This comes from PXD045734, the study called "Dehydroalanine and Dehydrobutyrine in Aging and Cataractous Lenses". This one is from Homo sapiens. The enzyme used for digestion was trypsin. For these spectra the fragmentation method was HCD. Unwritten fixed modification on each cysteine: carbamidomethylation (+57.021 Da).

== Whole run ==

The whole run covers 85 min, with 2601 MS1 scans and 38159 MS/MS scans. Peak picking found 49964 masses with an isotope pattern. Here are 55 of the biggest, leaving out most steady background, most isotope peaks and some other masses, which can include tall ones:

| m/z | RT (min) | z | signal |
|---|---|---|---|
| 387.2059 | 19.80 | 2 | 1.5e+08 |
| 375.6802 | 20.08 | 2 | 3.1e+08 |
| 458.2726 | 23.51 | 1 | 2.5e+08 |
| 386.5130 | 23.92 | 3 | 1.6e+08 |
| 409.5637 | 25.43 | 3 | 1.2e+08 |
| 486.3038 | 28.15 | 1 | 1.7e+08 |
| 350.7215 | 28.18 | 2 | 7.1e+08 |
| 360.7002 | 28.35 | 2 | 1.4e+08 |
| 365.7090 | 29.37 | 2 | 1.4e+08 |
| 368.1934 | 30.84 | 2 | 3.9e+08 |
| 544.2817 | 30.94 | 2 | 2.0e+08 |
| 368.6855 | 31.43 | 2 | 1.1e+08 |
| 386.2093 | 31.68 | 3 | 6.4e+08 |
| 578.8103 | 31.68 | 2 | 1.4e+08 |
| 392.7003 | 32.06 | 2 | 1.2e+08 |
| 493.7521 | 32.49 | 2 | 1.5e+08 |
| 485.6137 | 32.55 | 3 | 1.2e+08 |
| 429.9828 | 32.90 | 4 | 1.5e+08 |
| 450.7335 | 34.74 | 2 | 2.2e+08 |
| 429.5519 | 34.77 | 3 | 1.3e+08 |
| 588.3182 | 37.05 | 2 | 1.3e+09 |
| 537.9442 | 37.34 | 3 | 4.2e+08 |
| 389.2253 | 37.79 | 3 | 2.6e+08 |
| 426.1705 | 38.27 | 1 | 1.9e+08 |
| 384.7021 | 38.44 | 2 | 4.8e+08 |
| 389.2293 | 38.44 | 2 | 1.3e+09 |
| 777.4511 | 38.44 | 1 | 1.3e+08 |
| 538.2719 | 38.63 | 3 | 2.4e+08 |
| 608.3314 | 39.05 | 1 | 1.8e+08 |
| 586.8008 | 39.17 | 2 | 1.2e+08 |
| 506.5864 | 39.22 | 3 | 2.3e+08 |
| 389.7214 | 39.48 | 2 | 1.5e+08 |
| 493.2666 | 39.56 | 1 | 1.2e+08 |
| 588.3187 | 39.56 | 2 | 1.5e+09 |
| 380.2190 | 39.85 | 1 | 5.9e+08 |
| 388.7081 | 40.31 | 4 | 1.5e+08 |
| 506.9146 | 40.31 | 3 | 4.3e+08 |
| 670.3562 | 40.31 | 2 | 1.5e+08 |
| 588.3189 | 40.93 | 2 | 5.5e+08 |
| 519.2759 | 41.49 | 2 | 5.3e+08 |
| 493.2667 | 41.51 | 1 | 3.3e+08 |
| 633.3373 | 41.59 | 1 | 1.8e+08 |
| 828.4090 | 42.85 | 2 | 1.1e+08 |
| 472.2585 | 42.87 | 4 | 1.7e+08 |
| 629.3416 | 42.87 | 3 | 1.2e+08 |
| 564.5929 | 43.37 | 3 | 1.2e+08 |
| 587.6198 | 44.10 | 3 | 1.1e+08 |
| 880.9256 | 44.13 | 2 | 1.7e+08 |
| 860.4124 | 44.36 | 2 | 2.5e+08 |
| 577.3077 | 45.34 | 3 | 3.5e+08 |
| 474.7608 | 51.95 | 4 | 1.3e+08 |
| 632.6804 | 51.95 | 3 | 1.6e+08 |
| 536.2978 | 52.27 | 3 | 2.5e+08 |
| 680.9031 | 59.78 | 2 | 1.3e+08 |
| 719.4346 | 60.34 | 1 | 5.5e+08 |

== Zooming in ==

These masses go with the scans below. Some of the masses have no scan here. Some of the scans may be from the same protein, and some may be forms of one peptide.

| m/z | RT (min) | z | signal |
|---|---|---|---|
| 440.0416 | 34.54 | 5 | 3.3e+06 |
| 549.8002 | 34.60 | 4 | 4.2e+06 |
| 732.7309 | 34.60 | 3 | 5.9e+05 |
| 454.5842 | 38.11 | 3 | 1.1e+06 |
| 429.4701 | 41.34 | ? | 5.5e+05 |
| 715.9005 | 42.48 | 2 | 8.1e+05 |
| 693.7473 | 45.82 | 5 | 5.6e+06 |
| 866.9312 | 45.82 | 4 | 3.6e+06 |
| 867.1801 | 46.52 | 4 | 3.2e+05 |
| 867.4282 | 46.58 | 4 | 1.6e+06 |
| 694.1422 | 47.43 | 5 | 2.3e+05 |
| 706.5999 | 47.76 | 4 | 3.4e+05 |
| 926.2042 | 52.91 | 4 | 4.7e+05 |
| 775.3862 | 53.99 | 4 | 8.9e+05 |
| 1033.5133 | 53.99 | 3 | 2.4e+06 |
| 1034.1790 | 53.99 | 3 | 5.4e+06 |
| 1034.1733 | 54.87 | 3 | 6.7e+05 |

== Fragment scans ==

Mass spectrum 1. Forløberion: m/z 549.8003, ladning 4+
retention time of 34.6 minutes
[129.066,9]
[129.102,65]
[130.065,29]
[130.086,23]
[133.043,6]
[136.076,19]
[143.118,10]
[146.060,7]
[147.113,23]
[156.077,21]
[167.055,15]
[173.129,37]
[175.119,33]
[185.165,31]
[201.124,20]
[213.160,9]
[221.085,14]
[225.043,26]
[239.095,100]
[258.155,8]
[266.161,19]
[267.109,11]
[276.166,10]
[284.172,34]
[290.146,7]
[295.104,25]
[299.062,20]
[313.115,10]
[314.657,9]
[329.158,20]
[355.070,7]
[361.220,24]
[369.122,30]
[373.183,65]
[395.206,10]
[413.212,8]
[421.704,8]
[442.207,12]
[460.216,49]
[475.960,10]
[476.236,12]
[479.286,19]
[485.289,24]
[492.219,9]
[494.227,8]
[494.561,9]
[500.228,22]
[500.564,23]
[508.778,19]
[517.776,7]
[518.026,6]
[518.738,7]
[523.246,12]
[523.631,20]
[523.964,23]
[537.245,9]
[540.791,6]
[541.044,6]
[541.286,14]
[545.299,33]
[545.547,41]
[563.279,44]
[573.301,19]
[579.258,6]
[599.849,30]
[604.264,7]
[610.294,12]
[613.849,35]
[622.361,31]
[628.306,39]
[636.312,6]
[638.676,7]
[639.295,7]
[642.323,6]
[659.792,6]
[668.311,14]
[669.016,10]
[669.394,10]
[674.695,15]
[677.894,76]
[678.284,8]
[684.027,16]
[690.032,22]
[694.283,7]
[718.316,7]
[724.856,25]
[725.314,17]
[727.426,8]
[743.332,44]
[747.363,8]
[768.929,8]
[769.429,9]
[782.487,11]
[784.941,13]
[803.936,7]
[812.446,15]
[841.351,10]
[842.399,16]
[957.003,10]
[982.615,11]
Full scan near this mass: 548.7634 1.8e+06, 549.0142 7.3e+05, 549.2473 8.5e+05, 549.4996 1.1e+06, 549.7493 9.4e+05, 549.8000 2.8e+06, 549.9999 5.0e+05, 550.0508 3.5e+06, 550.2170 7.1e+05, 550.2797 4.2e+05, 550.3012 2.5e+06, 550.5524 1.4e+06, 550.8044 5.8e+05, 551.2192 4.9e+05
Likeliest peptide: RTDSLSSLRPIKVDSQEHK 0.99
From: Beta-crystallin B2 (CRYBB2, P43320)
Identified fragments:
mz,ion
129.102,y1-H2O
130.086,y1-NH3
147.113,y1
258.155,b2
266.161,y2-H2O
284.172,y2
314.657,y5(2+)
373.183,b3
395.206,y3-H2O
413.212,y3
421.704,y7(2+)
442.207,b4-H2O
460.216,b4
485.289,b13(3+)
508.778,b9(2+)
523.631,b14(3+)
523.964,b14(3+) 13C
545.299,parent-H2O(4+)
545.547,parent-NH3(4+)
573.301,b5
610.294,y5-H2O
613.849,b11(2+)
628.306,y5
642.323,b6-H2O
677.894,b12(2+)
684.027,b18(3+)
725.314,y6-H2O
727.426,b13(2+)
743.332,y6
747.363,b7
768.929,y13(2+)
769.429,y13(2+) 13C
784.941,b14(2+)
803.936,y14-NH3(2+)
812.446,y14(2+)
842.399,y7
957.003,b17(2+)

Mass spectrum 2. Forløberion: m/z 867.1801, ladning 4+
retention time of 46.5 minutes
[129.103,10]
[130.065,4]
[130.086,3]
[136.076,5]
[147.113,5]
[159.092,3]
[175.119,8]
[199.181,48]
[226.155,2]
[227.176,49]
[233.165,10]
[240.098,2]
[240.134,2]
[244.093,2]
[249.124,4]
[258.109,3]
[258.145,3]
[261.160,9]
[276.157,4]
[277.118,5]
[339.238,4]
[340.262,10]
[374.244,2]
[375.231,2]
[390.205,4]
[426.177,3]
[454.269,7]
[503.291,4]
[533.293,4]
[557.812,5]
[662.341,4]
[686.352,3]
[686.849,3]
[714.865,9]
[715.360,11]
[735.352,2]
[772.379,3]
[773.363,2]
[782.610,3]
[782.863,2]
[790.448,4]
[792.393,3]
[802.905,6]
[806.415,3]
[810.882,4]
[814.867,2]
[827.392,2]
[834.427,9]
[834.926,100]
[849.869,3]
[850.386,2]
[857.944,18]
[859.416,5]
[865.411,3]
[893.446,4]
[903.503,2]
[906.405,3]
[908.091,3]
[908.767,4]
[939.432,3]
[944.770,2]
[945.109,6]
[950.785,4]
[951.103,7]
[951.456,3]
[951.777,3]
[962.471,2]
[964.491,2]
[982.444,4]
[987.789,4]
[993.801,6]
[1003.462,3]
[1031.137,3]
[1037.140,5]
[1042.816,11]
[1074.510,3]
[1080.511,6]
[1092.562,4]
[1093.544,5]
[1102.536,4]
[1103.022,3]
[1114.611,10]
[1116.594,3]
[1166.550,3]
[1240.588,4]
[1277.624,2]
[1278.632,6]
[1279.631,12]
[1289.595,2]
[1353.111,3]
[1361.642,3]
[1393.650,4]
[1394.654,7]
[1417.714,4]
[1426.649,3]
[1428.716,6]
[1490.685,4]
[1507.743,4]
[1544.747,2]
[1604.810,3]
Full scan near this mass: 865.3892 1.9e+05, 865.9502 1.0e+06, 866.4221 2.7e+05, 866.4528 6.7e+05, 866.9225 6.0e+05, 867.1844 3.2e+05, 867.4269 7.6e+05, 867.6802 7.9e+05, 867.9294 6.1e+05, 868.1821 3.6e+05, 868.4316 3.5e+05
Likeliest peptide: IIIFEQENFQGHSHELN(+0.98)GPCPNLKETGVEK 0.95
From: Beta-crystallin B2 (CRYBB2, P43320)
Identified fragments:
mz,ion
129.103,y1-H2O
130.086,y1-NH3
147.113,y1
199.181,a2
227.176,b2
258.145,y2-H2O
276.157,y2
340.262,b3
374.244,internal IIF
390.205,internal IFE
503.291,internal IIFE
533.293,y5
557.812,y10(2+)
662.341,y6
686.352,y12(2+)
686.849,y12(2+) 13C
714.865,y13(2+)
715.360,y13(2+) 13C
735.352,y20(3+)
772.379,b13(2+)
893.446,y16(2+)
903.503,y8
908.091,y24(3+)
950.785,y25(3+)
993.801,y26(3+)
1042.816,y27(3+)
1080.511,y28(3+)
1102.536,y20(2+)
1114.611,y10
1116.594,b9-H2O
1166.550,y21(2+)
1353.111,y24-NH3(2+)
1361.642,y24(2+)
1393.650,b24-H2O(2+)
1428.716,y13

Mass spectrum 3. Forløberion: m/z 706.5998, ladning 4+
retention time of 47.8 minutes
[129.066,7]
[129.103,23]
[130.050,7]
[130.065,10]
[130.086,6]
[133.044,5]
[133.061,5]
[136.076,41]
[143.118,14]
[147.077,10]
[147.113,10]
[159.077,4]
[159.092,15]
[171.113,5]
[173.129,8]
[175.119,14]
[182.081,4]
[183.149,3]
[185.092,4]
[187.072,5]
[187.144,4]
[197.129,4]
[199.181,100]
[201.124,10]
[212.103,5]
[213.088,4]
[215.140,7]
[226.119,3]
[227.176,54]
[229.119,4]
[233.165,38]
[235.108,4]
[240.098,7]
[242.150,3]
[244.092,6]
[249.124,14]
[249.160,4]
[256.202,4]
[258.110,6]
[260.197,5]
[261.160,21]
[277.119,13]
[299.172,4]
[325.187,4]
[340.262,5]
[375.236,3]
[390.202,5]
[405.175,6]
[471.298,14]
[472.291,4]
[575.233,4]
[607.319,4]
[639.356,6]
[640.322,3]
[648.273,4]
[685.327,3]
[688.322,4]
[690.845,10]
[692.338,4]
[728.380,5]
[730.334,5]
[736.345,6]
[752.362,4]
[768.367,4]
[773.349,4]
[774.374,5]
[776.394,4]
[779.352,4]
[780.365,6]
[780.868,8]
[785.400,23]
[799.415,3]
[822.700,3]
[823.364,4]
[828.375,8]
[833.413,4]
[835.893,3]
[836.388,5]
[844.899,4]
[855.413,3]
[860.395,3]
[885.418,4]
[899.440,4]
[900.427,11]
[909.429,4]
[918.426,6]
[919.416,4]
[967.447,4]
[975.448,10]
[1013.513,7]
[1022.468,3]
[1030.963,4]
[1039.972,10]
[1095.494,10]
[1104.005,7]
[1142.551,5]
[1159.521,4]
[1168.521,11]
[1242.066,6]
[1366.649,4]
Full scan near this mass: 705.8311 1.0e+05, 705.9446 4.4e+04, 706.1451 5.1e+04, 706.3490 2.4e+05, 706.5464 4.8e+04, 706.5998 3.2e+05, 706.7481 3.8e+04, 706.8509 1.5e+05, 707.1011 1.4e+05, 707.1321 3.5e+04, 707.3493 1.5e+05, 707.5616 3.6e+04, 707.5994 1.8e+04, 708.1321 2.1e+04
Likeliest peptide: IIIFEQENFQGHSHELN(+0.98)GPCPNLK selected as M+1 0.90
From: Beta-crystallin B2 (CRYBB2, P43320)
Identified fragments:
mz,ion
129.103,y1-H2O
130.086,y1-NH3
133.044,imm(C(cam))
147.113,y1
199.181,a2
201.124,internal LN(+0.98)-CO
212.103,internal PN
227.176,b2
229.119,internal LN(+0.98)
233.165,internal IF-CO
240.098,internal EQ-H2O
244.092,internal EN
249.124,internal FE-CO
258.110,internal EQ
260.197,y2
261.160,internal IF
277.119,internal FE
325.187,internal PNL
340.262,b3
390.202,internal IFE
405.175,internal FEQ
471.298,y4
728.380,y6
736.345,y19(3+)
752.362,y13(2+)
768.367,y7-NH3
779.352,y20(3+)
780.868,y14(2+)
785.400,y7
828.375,y21(3+)
835.893,y15-H2O(2+)
836.388,y15-NH3(2+)
844.899,y15(2+)
900.427,y8
909.429,y16-H2O(2+)
918.426,y16(2+)
975.448,y17(2+)
1013.513,y9
1030.963,y18-H2O(2+)
1039.972,y18(2+)
1095.494,y19-NH3(2+)
1104.005,y19(2+)
1142.551,y10
1159.521,y20-H2O(2+)
1168.521,y20(2+)
1242.066,y21(2+)
1366.649,y12

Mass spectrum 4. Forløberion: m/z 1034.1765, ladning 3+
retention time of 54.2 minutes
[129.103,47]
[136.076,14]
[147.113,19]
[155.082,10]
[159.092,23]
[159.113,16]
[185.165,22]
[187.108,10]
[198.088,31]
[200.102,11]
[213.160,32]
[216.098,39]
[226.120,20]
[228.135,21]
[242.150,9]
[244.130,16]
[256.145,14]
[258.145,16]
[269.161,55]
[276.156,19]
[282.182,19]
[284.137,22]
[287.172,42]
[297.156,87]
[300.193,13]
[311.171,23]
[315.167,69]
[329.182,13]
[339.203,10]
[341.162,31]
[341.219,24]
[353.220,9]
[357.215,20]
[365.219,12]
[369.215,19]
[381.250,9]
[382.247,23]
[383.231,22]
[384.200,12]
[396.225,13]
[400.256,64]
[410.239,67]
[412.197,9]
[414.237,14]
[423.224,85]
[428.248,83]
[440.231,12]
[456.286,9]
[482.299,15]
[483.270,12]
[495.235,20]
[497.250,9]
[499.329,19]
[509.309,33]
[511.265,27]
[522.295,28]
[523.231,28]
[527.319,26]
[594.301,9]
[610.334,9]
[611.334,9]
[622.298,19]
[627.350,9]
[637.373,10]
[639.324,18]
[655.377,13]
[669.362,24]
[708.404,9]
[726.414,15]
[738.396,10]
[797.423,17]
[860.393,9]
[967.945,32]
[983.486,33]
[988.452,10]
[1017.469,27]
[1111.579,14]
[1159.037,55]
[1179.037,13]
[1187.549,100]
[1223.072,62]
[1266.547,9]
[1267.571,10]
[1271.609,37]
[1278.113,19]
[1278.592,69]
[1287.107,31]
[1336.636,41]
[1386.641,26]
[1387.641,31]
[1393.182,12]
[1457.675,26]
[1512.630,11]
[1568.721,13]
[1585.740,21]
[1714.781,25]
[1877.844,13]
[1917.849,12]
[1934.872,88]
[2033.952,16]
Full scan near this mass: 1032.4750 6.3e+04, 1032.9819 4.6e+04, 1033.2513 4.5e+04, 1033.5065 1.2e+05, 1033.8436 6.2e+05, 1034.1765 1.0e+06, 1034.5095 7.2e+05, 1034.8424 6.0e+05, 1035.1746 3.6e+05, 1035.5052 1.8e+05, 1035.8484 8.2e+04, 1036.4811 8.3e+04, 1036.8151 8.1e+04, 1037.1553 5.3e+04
Likeliest peptide: AGSVLVQAGPWVGYEQAN(+0.98)CKGEQFVFEK selected as M+1 0.90
From: Beta-crystallin B2 (CRYBB2, P43320)
Identified fragments:
mz,ion
129.103,y1-H2O
136.076,imm(Y)
147.113,y1
155.082,internal GP
159.092,imm(W)
159.113,internal SV-CO
185.165,internal VL-CO
187.108,internal SV
198.088,b3-H2O
200.102,internal QA
213.160,internal VL
216.098,b3
226.120,internal AGP
228.135,internal VQ
244.130,internal GSV
258.145,y2-H2O
276.156,y2
282.182,internal SVL-H2O
287.172,a4
297.156,b4-H2O
300.193,internal SVL
315.167,b4
341.162,internal GPW
341.219,internal LVQ
357.215,internal GSVL
400.256,a5
410.239,b5-H2O
412.197,internal AGPW
423.224,y3
428.248,b5
440.231,internal GPWV
499.329,a6
509.309,b6-H2O
522.295,y4
527.319,b6
637.373,b7-H2O
655.377,b7
669.362,y5
708.404,b8-H2O
726.414,b8
797.423,y6
967.945,y16(2+)
983.486,y8
1017.469,y17(2+)
1111.579,y9
1159.037,y19(2+)
1179.037,y20-NH3(2+)
1187.549,y20(2+)
1223.072,y21(2+)
1271.609,y10
1278.592,y22-NH3(2+)
1287.107,y22(2+)
1336.636,y23(2+)
1386.641,y11
1387.641,y11 13C
1393.182,y24(2+)
1457.675,y12
1568.721,y13-NH3
1585.740,y13
1714.781,y14
1877.844,y15
1917.849,y16-NH3
1934.872,y16
2033.952,y17

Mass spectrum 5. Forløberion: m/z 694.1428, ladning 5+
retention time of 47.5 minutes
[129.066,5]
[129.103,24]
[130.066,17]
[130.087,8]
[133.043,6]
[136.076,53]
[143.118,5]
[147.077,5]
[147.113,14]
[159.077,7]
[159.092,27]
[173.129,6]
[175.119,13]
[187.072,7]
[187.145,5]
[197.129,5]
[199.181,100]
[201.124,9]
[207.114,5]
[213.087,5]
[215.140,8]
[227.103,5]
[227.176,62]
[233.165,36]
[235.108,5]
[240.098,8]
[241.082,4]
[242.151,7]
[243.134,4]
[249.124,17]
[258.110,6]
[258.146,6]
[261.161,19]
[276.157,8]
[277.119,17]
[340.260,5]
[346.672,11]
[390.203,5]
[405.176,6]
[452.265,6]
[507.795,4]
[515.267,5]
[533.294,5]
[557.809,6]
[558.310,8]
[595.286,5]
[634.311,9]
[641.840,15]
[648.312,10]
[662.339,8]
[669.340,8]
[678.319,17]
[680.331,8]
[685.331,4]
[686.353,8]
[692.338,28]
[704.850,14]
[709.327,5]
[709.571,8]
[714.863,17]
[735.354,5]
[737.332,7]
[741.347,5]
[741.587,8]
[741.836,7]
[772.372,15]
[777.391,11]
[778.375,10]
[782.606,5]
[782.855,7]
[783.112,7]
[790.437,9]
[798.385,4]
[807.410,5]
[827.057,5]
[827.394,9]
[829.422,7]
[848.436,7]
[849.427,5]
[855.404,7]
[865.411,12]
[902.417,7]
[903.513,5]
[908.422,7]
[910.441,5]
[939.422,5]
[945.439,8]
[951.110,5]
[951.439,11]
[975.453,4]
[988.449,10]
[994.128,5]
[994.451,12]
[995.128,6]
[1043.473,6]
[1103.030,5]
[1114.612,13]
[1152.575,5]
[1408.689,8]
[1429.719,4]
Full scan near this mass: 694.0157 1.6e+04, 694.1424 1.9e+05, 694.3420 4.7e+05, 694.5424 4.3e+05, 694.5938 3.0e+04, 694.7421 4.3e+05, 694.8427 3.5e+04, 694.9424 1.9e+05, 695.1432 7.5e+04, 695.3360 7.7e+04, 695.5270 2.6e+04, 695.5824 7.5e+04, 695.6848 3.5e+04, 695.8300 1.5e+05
Likeliest peptide: IIIFEQENFQGHSHELN(+0.98)GPCPNLKETGVEK selected as M+1 0.75; IIIFEQEN(+0.98)FQGHSHELN(+0.98)GPCPNLKETGVEK 0.05
From: Beta-crystallin B2 (CRYBB2, P43320), if the peptide is right
Identified fragments (best match):
mz,ion
129.103,y1-H2O
130.087,y1-NH3
133.043,imm(C(cam))
147.113,y1
199.181,a2
227.176,b2
258.146,y2-H2O
276.157,y2
340.260,b3
390.203,internal IFE
405.176,internal FEQ
452.265,y8(2+)
533.294,y5
557.809,y10(2+)
558.310,y10(2+) 13C
662.339,y6
686.353,y12(2+)
714.863,y13(2+)
735.354,y20(3+)
790.437,y7
827.057,y22(3+)
827.394,y22(3+) 13C
903.513,y8
1114.612,y10

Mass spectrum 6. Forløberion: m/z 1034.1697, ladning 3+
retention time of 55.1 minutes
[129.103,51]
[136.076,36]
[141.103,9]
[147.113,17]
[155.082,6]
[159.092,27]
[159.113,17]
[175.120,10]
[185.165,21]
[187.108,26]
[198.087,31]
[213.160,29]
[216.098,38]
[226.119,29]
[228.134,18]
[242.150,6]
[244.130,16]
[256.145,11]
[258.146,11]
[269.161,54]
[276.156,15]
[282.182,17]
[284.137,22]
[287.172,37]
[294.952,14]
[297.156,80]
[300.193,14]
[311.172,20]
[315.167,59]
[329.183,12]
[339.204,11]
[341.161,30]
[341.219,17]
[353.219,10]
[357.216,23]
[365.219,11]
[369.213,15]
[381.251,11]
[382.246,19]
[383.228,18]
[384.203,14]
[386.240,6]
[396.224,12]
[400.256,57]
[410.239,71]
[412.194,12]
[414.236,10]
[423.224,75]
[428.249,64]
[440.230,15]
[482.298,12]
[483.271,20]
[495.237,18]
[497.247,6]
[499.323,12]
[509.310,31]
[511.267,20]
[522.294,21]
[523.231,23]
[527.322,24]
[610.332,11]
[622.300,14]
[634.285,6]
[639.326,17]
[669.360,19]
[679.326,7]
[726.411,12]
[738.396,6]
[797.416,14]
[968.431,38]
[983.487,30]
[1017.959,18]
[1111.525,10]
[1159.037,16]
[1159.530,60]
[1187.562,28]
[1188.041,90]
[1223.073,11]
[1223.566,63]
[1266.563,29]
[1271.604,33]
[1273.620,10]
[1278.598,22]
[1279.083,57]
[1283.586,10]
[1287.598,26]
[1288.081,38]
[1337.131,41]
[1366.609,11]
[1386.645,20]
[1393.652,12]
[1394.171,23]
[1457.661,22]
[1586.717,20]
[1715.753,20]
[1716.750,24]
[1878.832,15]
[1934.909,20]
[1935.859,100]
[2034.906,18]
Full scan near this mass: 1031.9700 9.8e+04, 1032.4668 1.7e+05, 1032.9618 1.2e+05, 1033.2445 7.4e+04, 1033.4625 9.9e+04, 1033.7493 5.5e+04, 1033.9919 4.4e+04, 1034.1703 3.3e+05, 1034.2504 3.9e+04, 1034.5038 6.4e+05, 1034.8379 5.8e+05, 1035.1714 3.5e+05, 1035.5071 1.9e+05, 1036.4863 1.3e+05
Likeliest peptide: AGSVLVQAGPWVGYEQ(+0.98)AN(+0.98)CKGEQFVFEK 0.98
From: Beta-crystallin B2 (CRYBB2, P43320)
Identified fragments:
mz,ion
129.103,y1-H2O
136.076,imm(Y)
147.113,y1
155.082,internal GP
159.092,imm(W)
159.113,internal SV-CO
185.165,internal VL-CO
187.108,internal SV
198.087,b3-H2O
213.160,internal VL
216.098,b3
226.119,internal AGP
228.134,internal VQ
244.130,internal GSV
258.146,y2-H2O
276.156,y2
282.182,internal SVL-H2O
287.172,a4
297.156,b4-H2O
300.193,internal SVL
315.167,b4
341.161,internal GPW
341.219,internal LVQ
357.216,internal GSVL
400.256,a5
410.239,b5-H2O
423.224,y3
428.249,b5
440.230,internal GPWV
499.323,a6
509.310,b6-H2O
522.294,y4
527.322,b6
669.360,y5
726.411,b8
797.416,y6
968.431,y16(2+)
983.487,y8
1017.959,y17(2+)
1159.530,y19(2+)
1188.041,y20(2+)
1223.566,y21(2+)
1271.604,y10
1278.598,y22-H2O(2+)
1279.083,y22-NH3(2+)
1287.598,y22(2+)
1337.131,y23(2+)
1386.645,y11
1393.652,y24(2+)
1457.661,y12
1586.717,y13
1715.753,y14
1716.750,y14 13C
1878.832,y15
1935.859,y16
2034.906,y17

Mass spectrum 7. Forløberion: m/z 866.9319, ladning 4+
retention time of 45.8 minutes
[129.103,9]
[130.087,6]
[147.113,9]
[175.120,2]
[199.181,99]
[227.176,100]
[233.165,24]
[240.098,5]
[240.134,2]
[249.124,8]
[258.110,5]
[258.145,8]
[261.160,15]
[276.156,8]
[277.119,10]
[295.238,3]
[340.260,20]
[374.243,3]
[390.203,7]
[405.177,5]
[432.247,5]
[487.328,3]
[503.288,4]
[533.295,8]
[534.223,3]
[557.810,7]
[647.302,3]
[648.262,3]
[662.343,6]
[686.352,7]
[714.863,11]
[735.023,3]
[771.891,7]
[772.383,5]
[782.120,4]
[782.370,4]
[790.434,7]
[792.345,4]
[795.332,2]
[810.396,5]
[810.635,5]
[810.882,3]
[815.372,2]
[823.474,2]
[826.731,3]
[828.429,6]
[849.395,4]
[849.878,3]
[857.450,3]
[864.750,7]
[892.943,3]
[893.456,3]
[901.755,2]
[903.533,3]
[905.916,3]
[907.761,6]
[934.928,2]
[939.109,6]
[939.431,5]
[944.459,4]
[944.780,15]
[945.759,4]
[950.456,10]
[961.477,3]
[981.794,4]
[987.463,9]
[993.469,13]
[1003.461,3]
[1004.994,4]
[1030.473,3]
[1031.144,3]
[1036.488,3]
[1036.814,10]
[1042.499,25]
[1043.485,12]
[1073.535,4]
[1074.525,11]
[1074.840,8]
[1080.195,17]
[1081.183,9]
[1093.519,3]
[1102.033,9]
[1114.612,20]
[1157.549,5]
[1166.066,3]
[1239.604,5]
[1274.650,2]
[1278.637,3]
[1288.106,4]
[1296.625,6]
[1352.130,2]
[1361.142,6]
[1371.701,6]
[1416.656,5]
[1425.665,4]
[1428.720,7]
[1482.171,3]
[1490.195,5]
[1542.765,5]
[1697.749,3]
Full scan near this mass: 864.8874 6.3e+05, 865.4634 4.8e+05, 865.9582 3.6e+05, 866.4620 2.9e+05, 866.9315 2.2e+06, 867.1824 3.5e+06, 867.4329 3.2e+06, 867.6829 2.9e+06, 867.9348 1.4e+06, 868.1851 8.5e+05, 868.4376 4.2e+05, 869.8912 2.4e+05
Relative to scan 2, the neutral mass is about 0.99 Da lighter. Recurring here: scan 2's y2, y5, y6, y10, y10(2+), y12(2+), y13 and y13(2+). Shifted by that mass, divided by the ion's charge: that scan's y16(2+) to 892.943, y20(2+) to 1102.033, y20(3+) to 735.023, y21(2+) to 1166.066, y24(2+) to 1361.142.
Likeliest peptide: IIIFEQENFQGHSHELNGPCPNLKETGVEK 0.99
From: Beta-crystallin B2 (CRYBB2, P43320)
Identified fragments:
mz,ion
129.103,y1-H2O
130.087,y1-NH3
147.113,y1
199.181,a2
227.176,b2
233.165,internal IF-CO
240.098,internal EQ-H2O
249.124,internal FE-CO
258.110,internal EQ
258.145,y2-H2O
261.160,internal IF
276.156,y2
277.119,internal FE
340.260,b3
374.243,internal IIF
390.203,internal IFE
405.177,internal FEQ
432.247,y4
487.328,b4
503.288,internal IIFE
533.295,y5
534.223,internal FEQE
557.810,y10(2+)
662.343,y6
686.352,y12(2+)
714.863,y13(2+)
735.023,y20(3+)
771.891,y14(2+)
772.383,b13(2+)
782.120,y27(4+)
782.370,y27(4+) 13C
790.434,y7
826.731,y22(3+)
828.429,y15(2+)
864.750,y23(3+)
892.943,y16(2+)
907.761,y24(3+)
950.456,y25(3+)
961.477,y17(2+)
993.469,y26(3+)
1004.994,y18(2+)
1042.499,y27(3+)
1073.535,y19(2+)
1080.195,y28(3+)
1093.519,y20-NH3(2+)
1102.033,y20(2+)
1114.612,y10
1157.549,y21-NH3(2+)
1166.066,y21(2+)
1239.604,y22(2+)
1274.650,y11
1288.106,y23-NH3(2+)
1296.625,y23(2+)
1352.130,y24-H2O(2+)
1361.142,y24(2+)
1371.701,y12
1416.656,y25-NH3(2+)
1428.720,y13
1542.765,y14

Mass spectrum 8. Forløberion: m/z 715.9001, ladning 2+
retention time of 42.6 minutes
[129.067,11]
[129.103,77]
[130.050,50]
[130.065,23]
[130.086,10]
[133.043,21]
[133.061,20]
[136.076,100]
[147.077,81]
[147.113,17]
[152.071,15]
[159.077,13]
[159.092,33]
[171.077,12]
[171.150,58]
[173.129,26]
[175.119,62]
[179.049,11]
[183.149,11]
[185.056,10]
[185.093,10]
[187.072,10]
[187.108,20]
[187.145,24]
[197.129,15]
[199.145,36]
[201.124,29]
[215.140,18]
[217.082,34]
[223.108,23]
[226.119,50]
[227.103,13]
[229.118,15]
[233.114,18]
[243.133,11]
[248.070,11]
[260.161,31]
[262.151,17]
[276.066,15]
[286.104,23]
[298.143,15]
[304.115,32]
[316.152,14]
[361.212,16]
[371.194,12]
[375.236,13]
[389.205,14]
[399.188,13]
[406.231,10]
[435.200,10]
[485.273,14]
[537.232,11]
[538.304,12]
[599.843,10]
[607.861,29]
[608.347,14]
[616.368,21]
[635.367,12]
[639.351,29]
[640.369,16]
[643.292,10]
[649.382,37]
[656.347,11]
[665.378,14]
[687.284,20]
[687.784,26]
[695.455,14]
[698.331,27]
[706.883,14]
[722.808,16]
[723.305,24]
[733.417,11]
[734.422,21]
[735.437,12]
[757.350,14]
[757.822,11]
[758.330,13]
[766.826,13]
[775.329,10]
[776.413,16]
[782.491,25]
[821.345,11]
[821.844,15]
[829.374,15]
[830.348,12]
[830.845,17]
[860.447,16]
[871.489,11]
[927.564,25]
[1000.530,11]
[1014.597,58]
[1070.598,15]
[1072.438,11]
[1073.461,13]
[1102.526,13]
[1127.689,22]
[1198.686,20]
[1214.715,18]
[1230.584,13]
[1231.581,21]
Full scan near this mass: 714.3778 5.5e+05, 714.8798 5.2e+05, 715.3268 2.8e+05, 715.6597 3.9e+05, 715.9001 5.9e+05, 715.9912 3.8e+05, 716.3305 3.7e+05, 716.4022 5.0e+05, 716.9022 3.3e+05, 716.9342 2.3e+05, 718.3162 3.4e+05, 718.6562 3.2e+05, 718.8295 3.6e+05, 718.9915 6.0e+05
Likeliest peptide: TDSLSSLRPIKVD 0.99
From: Beta-crystallin B2 (CRYBB2, P43320)
Identified fragments:
mz,ion
217.082,b2
233.114,y2
286.104,b3-H2O
298.143,internal DSL-H2O
304.115,b3
316.152,internal DSL
361.212,y3
399.188,b4-H2O
599.843,b11(2+)
607.861,y11(2+)
640.369,b12-H2O(2+)
649.382,b12(2+)
665.378,y12(2+)
706.883,parent-H2O(2+)
860.447,b8
927.564,y8
1014.597,y9
1070.598,b10
1127.689,y10
1198.686,b11
1214.715,y11

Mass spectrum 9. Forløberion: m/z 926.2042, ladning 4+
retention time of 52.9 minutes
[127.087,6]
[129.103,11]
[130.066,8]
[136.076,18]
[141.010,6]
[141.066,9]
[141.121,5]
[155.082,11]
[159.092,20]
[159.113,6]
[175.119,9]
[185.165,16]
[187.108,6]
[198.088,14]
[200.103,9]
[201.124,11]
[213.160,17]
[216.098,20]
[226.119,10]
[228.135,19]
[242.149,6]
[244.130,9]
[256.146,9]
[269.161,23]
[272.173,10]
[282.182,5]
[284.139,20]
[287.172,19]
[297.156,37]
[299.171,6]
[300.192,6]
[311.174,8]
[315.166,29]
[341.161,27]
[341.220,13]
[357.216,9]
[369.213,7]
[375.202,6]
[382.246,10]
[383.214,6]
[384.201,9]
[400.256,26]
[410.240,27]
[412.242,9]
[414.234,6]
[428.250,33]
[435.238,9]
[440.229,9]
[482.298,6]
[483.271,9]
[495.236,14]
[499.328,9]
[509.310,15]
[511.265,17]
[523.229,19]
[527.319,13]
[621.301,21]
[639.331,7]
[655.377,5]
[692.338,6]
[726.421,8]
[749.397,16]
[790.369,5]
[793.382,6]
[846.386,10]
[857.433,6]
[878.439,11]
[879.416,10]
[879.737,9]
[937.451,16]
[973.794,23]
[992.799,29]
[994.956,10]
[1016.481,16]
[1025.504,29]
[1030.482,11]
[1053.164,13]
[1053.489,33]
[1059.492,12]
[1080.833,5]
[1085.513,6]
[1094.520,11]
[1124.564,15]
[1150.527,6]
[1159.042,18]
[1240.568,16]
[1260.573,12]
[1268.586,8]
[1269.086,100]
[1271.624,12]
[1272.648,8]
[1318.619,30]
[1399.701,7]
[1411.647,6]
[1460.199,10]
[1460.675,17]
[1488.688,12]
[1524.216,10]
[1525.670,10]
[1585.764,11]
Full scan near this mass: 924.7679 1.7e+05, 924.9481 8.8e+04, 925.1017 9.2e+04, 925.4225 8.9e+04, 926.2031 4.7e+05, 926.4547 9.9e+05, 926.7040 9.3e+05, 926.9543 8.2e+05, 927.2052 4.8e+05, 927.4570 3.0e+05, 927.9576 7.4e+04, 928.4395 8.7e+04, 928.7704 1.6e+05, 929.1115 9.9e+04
Relative to scan 6, the neutral mass is about 601.30 Da heavier. Shared peaks include scan 6's b3, b4, b5, b6 and b8. Shifted by that mass, divided by the ion's charge: scan 6's y16(2+) to 1269.086 (y21(2+) here), y17(2+) to 1318.619 (y22(2+) here), y19(2+) to 1460.199 (y24(2+) here), y20(2+) to 1488.688 (y25(2+) here), y21(2+) to 1524.216 (y26(2+) here).
Likeliest peptide: AGSVLVQAGPWVGYEQAN(+0.98)CKGEQFVFEKGEYPR 0.98
From: Beta-crystallin B2 (CRYBB2, P43320)
Identified fragments:
mz,ion
127.087,internal GP-CO
136.076,imm(Y)
155.082,internal GP
159.092,imm(W)
159.113,internal SV-CO
175.119,y1
185.165,internal VL-CO
187.108,internal SV
198.088,b3-H2O
200.103,internal QA
213.160,internal VL
216.098,b3
226.119,internal AGP
228.135,internal VQ
244.130,internal GSV
256.146,internal PW-CO
272.173,y2
282.182,internal SVL-H2O
284.139,internal PW
287.172,a4
297.156,b4-H2O
299.171,internal VQA
300.192,internal SVL
315.166,b4
341.161,internal GPW
341.220,internal LVQ
357.216,internal GSVL
375.202,y6(2+)
400.256,a5
410.240,b5-H2O
428.250,b5
435.238,y3
440.229,internal GPWV
499.328,a6
509.310,b6-H2O
527.319,b6
621.301,y5
655.377,b7
726.421,b8
749.397,y6
793.382,y13(2+)
846.386,y21(3+)
857.433,y14(2+)
878.439,y7
879.416,y22(3+)
937.451,y15(2+)
973.794,y24(3+)
992.799,y25(3+)
994.956,y16(2+)
1016.481,y26(3+)
1025.504,y8
1030.482,y17(2+)
1085.513,y18-H2O(2+)
1094.520,y18(2+)
1124.564,y9
1150.527,y19-NH3(2+)
1159.042,y19(2+)
1240.568,y20(2+)
1260.573,y21-NH3(2+)
1269.086,y21(2+)
1271.624,y10
1318.619,y22(2+)
1399.701,y11
1411.647,y23(2+)
1460.199,y24(2+)
1488.688,y25(2+)
1524.216,y26(2+)
1585.764,y13

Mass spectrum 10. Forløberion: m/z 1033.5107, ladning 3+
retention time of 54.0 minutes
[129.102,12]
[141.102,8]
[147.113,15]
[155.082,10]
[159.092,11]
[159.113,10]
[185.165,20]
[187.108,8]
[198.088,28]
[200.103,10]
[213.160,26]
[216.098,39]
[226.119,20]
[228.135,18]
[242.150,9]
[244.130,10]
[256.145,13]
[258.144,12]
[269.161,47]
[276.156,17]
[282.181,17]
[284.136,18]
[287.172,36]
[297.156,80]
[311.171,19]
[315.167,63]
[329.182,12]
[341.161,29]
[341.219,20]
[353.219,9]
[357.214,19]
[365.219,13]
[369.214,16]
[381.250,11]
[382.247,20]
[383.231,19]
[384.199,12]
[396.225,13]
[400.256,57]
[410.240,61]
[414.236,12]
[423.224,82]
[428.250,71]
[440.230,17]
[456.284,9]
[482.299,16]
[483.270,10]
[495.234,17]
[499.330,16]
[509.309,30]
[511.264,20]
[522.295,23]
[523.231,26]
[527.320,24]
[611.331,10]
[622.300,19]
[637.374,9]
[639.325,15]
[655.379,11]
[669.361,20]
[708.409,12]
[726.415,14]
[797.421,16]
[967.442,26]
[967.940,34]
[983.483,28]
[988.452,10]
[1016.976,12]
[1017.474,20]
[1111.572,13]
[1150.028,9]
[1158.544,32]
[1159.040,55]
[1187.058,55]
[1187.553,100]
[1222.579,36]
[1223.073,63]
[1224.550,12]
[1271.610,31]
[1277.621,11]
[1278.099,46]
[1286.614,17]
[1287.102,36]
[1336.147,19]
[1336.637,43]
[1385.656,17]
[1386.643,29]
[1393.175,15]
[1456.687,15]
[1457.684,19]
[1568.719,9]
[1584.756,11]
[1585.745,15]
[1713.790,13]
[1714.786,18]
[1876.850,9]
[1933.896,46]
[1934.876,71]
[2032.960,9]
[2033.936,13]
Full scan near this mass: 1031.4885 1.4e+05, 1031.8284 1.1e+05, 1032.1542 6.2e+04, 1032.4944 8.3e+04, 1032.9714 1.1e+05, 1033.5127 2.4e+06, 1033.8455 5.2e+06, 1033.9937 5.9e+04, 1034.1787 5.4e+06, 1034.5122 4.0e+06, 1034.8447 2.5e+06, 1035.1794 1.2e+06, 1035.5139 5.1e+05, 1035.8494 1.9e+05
Against scan 6, this peptide measures about 1.98 Da lighter. The peaks in common include that scan's y1, y2, y3, y4, y5, y6, y8 and y10. Shifted by that mass, divided by the ion's charge: that scan's y13 to 1584.756, y14 to 1713.790, y15 to 1876.850, y16 to 1933.896, y16(2+) to 967.442.
Likeliest peptide: AGSVLVQAGPWVGYEQANCKGEQFVFEK 0.99
From: Beta-crystallin B2 (CRYBB2, P43320)
Identified fragments:
mz,ion
129.102,y1-H2O
147.113,y1
155.082,internal GP
159.092,imm(W)
159.113,internal SV-CO
185.165,internal VL-CO
187.108,internal SV
198.088,b3-H2O
200.103,internal QA
213.160,internal VL
216.098,b3
226.119,internal AGP
228.135,internal VQ
244.130,internal GSV
258.144,y2-H2O
276.156,y2
287.172,a4
297.156,b4-H2O
315.167,b4
341.161,internal GPW
341.219,internal LVQ
357.214,internal GSVL
400.256,a5
410.240,b5-H2O
423.224,y3
428.250,b5
440.230,internal GPWV
509.309,b6-H2O
522.295,y4
527.320,b6
637.374,b7-H2O
655.379,b7
669.361,y5
708.409,b8-H2O
726.415,b8
797.421,y6
967.442,y16(2+)
967.940,y16(2+) 13C
983.483,y8
1016.976,y17(2+)
1017.474,y17(2+) 13C
1111.572,y9
1150.028,y19-NH3(2+)
1158.544,y19(2+)
1159.040,y19(2+) 13C
1187.058,y20(2+)
1187.553,y20(2+) 13C
1222.579,y21(2+)
1223.073,y21(2+) 13C
1271.610,y10
1278.099,y22-NH3(2+)
1286.614,y22(2+)
1336.147,y23(2+)
1336.637,y23(2+) 13C
1385.656,y11
1456.687,y12
1457.684,y12 13C
1584.756,y13
1713.790,y14
1714.786,y14 13C
1876.850,y15
1933.896,y16
2032.960,y17

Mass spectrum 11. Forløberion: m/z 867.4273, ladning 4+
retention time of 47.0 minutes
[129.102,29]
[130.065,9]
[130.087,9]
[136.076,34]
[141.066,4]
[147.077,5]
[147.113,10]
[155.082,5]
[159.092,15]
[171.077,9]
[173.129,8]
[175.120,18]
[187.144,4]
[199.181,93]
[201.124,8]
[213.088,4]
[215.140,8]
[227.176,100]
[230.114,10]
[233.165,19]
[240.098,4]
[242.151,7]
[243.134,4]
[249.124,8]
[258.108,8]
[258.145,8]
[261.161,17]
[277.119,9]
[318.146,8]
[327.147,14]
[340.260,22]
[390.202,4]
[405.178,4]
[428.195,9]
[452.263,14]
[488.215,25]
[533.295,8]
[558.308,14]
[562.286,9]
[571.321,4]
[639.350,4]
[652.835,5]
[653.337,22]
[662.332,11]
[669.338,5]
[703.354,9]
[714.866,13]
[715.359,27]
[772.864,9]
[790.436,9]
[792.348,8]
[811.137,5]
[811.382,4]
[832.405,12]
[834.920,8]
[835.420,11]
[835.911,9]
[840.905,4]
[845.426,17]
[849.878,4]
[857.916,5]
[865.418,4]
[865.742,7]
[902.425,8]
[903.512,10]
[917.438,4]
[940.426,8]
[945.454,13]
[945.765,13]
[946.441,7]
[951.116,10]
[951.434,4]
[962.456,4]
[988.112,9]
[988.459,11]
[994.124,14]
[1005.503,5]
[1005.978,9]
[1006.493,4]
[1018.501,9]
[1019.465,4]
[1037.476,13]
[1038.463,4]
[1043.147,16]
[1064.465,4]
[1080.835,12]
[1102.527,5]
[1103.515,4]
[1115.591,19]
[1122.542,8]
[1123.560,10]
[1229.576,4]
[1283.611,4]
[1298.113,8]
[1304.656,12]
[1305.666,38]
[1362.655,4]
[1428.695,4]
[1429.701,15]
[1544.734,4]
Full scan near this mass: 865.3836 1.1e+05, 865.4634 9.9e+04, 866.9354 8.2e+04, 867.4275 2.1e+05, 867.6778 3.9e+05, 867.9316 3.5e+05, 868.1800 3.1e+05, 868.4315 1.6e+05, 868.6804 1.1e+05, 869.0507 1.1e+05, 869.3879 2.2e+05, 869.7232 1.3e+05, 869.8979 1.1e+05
Relative to scan 2, the neutral mass is about 0.99 Da heavier. Recurring here: that scan's b2, b3, y1, y5, y6 and y8. Shifted by that mass, divided by the ion's charge: that scan's y10 to 1115.591, y10(2+) to 558.308, y13 to 1429.701, y13(2+) to 715.359, y25(3+) to 951.116.
Likeliest peptide: IIIFEQENFQGHSHELN(+0.98)GPCPN(+0.98)LKETGVEK 0.95
From: Beta-crystallin B2 (CRYBB2, P43320)
Identified fragments:
mz,ion
129.102,y1-H2O
130.087,y1-NH3
147.113,y1
155.082,internal GP
199.181,a2
213.088,internal PN(+0.98)
215.140,internal EL-CO
227.176,b2
230.114,internal EQ-CO
233.165,internal IF-CO
240.098,internal EQ-H2O
243.134,internal EL
249.124,internal FE-CO
258.108,internal EQ
258.145,y2-H2O
261.161,internal IF
277.119,internal FE
340.260,b3
390.202,internal IFE
405.178,internal FEQ
452.263,y8(2+)
533.295,y5
558.308,y10(2+)
662.332,y6
715.359,y13(2+)
772.864,y14(2+)
790.436,y7
832.405,b14-NH3(2+)
840.905,b14(2+)
865.418,y23(3+)
903.512,y8
951.116,y25(3+)
962.456,y17(2+)
994.124,y26(3+)
1005.978,y18(2+)
1043.147,y27(3+)
1080.835,y28(3+)
1115.591,y10
1429.701,y13
1544.734,y14

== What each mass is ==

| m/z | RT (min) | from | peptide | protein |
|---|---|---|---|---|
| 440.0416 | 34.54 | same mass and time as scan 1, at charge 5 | RTDSLSSLRPIKVDSQEHK | CRYBB2 |
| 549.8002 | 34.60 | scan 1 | RTDSLSSLRPIKVDSQEHK | CRYBB2 |
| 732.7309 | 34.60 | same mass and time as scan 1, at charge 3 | RTDSLSSLRPIKVDSQEHK | CRYBB2 |
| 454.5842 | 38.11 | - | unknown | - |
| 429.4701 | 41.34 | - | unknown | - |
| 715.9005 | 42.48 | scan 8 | TDSLSSLRPIKVD | CRYBB2 |
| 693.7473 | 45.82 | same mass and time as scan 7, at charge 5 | IIIFEQENFQGHSHELNGPCPNLKETGVEK | CRYBB2 |
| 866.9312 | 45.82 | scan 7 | IIIFEQENFQGHSHELNGPCPNLKETGVEK | CRYBB2 |
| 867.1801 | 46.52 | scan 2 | IIIFEQENFQGHSHELN(+0.98)GPCPNLKETGVEK | CRYBB2 |
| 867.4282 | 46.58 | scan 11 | IIIFEQENFQGHSHELN(+0.98)GPCPN(+0.98)LKETGVEK | CRYBB2 |
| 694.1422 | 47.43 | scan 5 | IIIFEQENFQGHSHELN(+0.98)GPCPNLKETGVEK selected as M+1 (uncertain) | CRYBB2, if the peptide is right |
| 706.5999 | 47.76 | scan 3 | IIIFEQENFQGHSHELN(+0.98)GPCPNLK selected as M+1 | CRYBB2 |
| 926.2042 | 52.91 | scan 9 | AGSVLVQAGPWVGYEQAN(+0.98)CKGEQFVFEKGEYPR | CRYBB2 |
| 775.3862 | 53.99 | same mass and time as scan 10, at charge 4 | AGSVLVQAGPWVGYEQANCKGEQFVFEK | CRYBB2 |
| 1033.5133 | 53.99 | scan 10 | AGSVLVQAGPWVGYEQANCKGEQFVFEK | CRYBB2 |
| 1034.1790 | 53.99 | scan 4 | AGSVLVQAGPWVGYEQAN(+0.98)CKGEQFVFEK selected as M+1 | CRYBB2 |
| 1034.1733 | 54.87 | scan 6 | AGSVLVQAGPWVGYEQ(+0.98)AN(+0.98)CKGEQFVFEK | CRYBB2 |

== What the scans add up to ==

- Scans 1, 2, 3, 4, 6, 7, 8, 9, 10 and 11: 6 peptides of Beta-crystallin B2 (CRYBB2, P43320). These scans cover residues 19-81 and 90-108 of its 205 residues. Scan 5 may belong here too.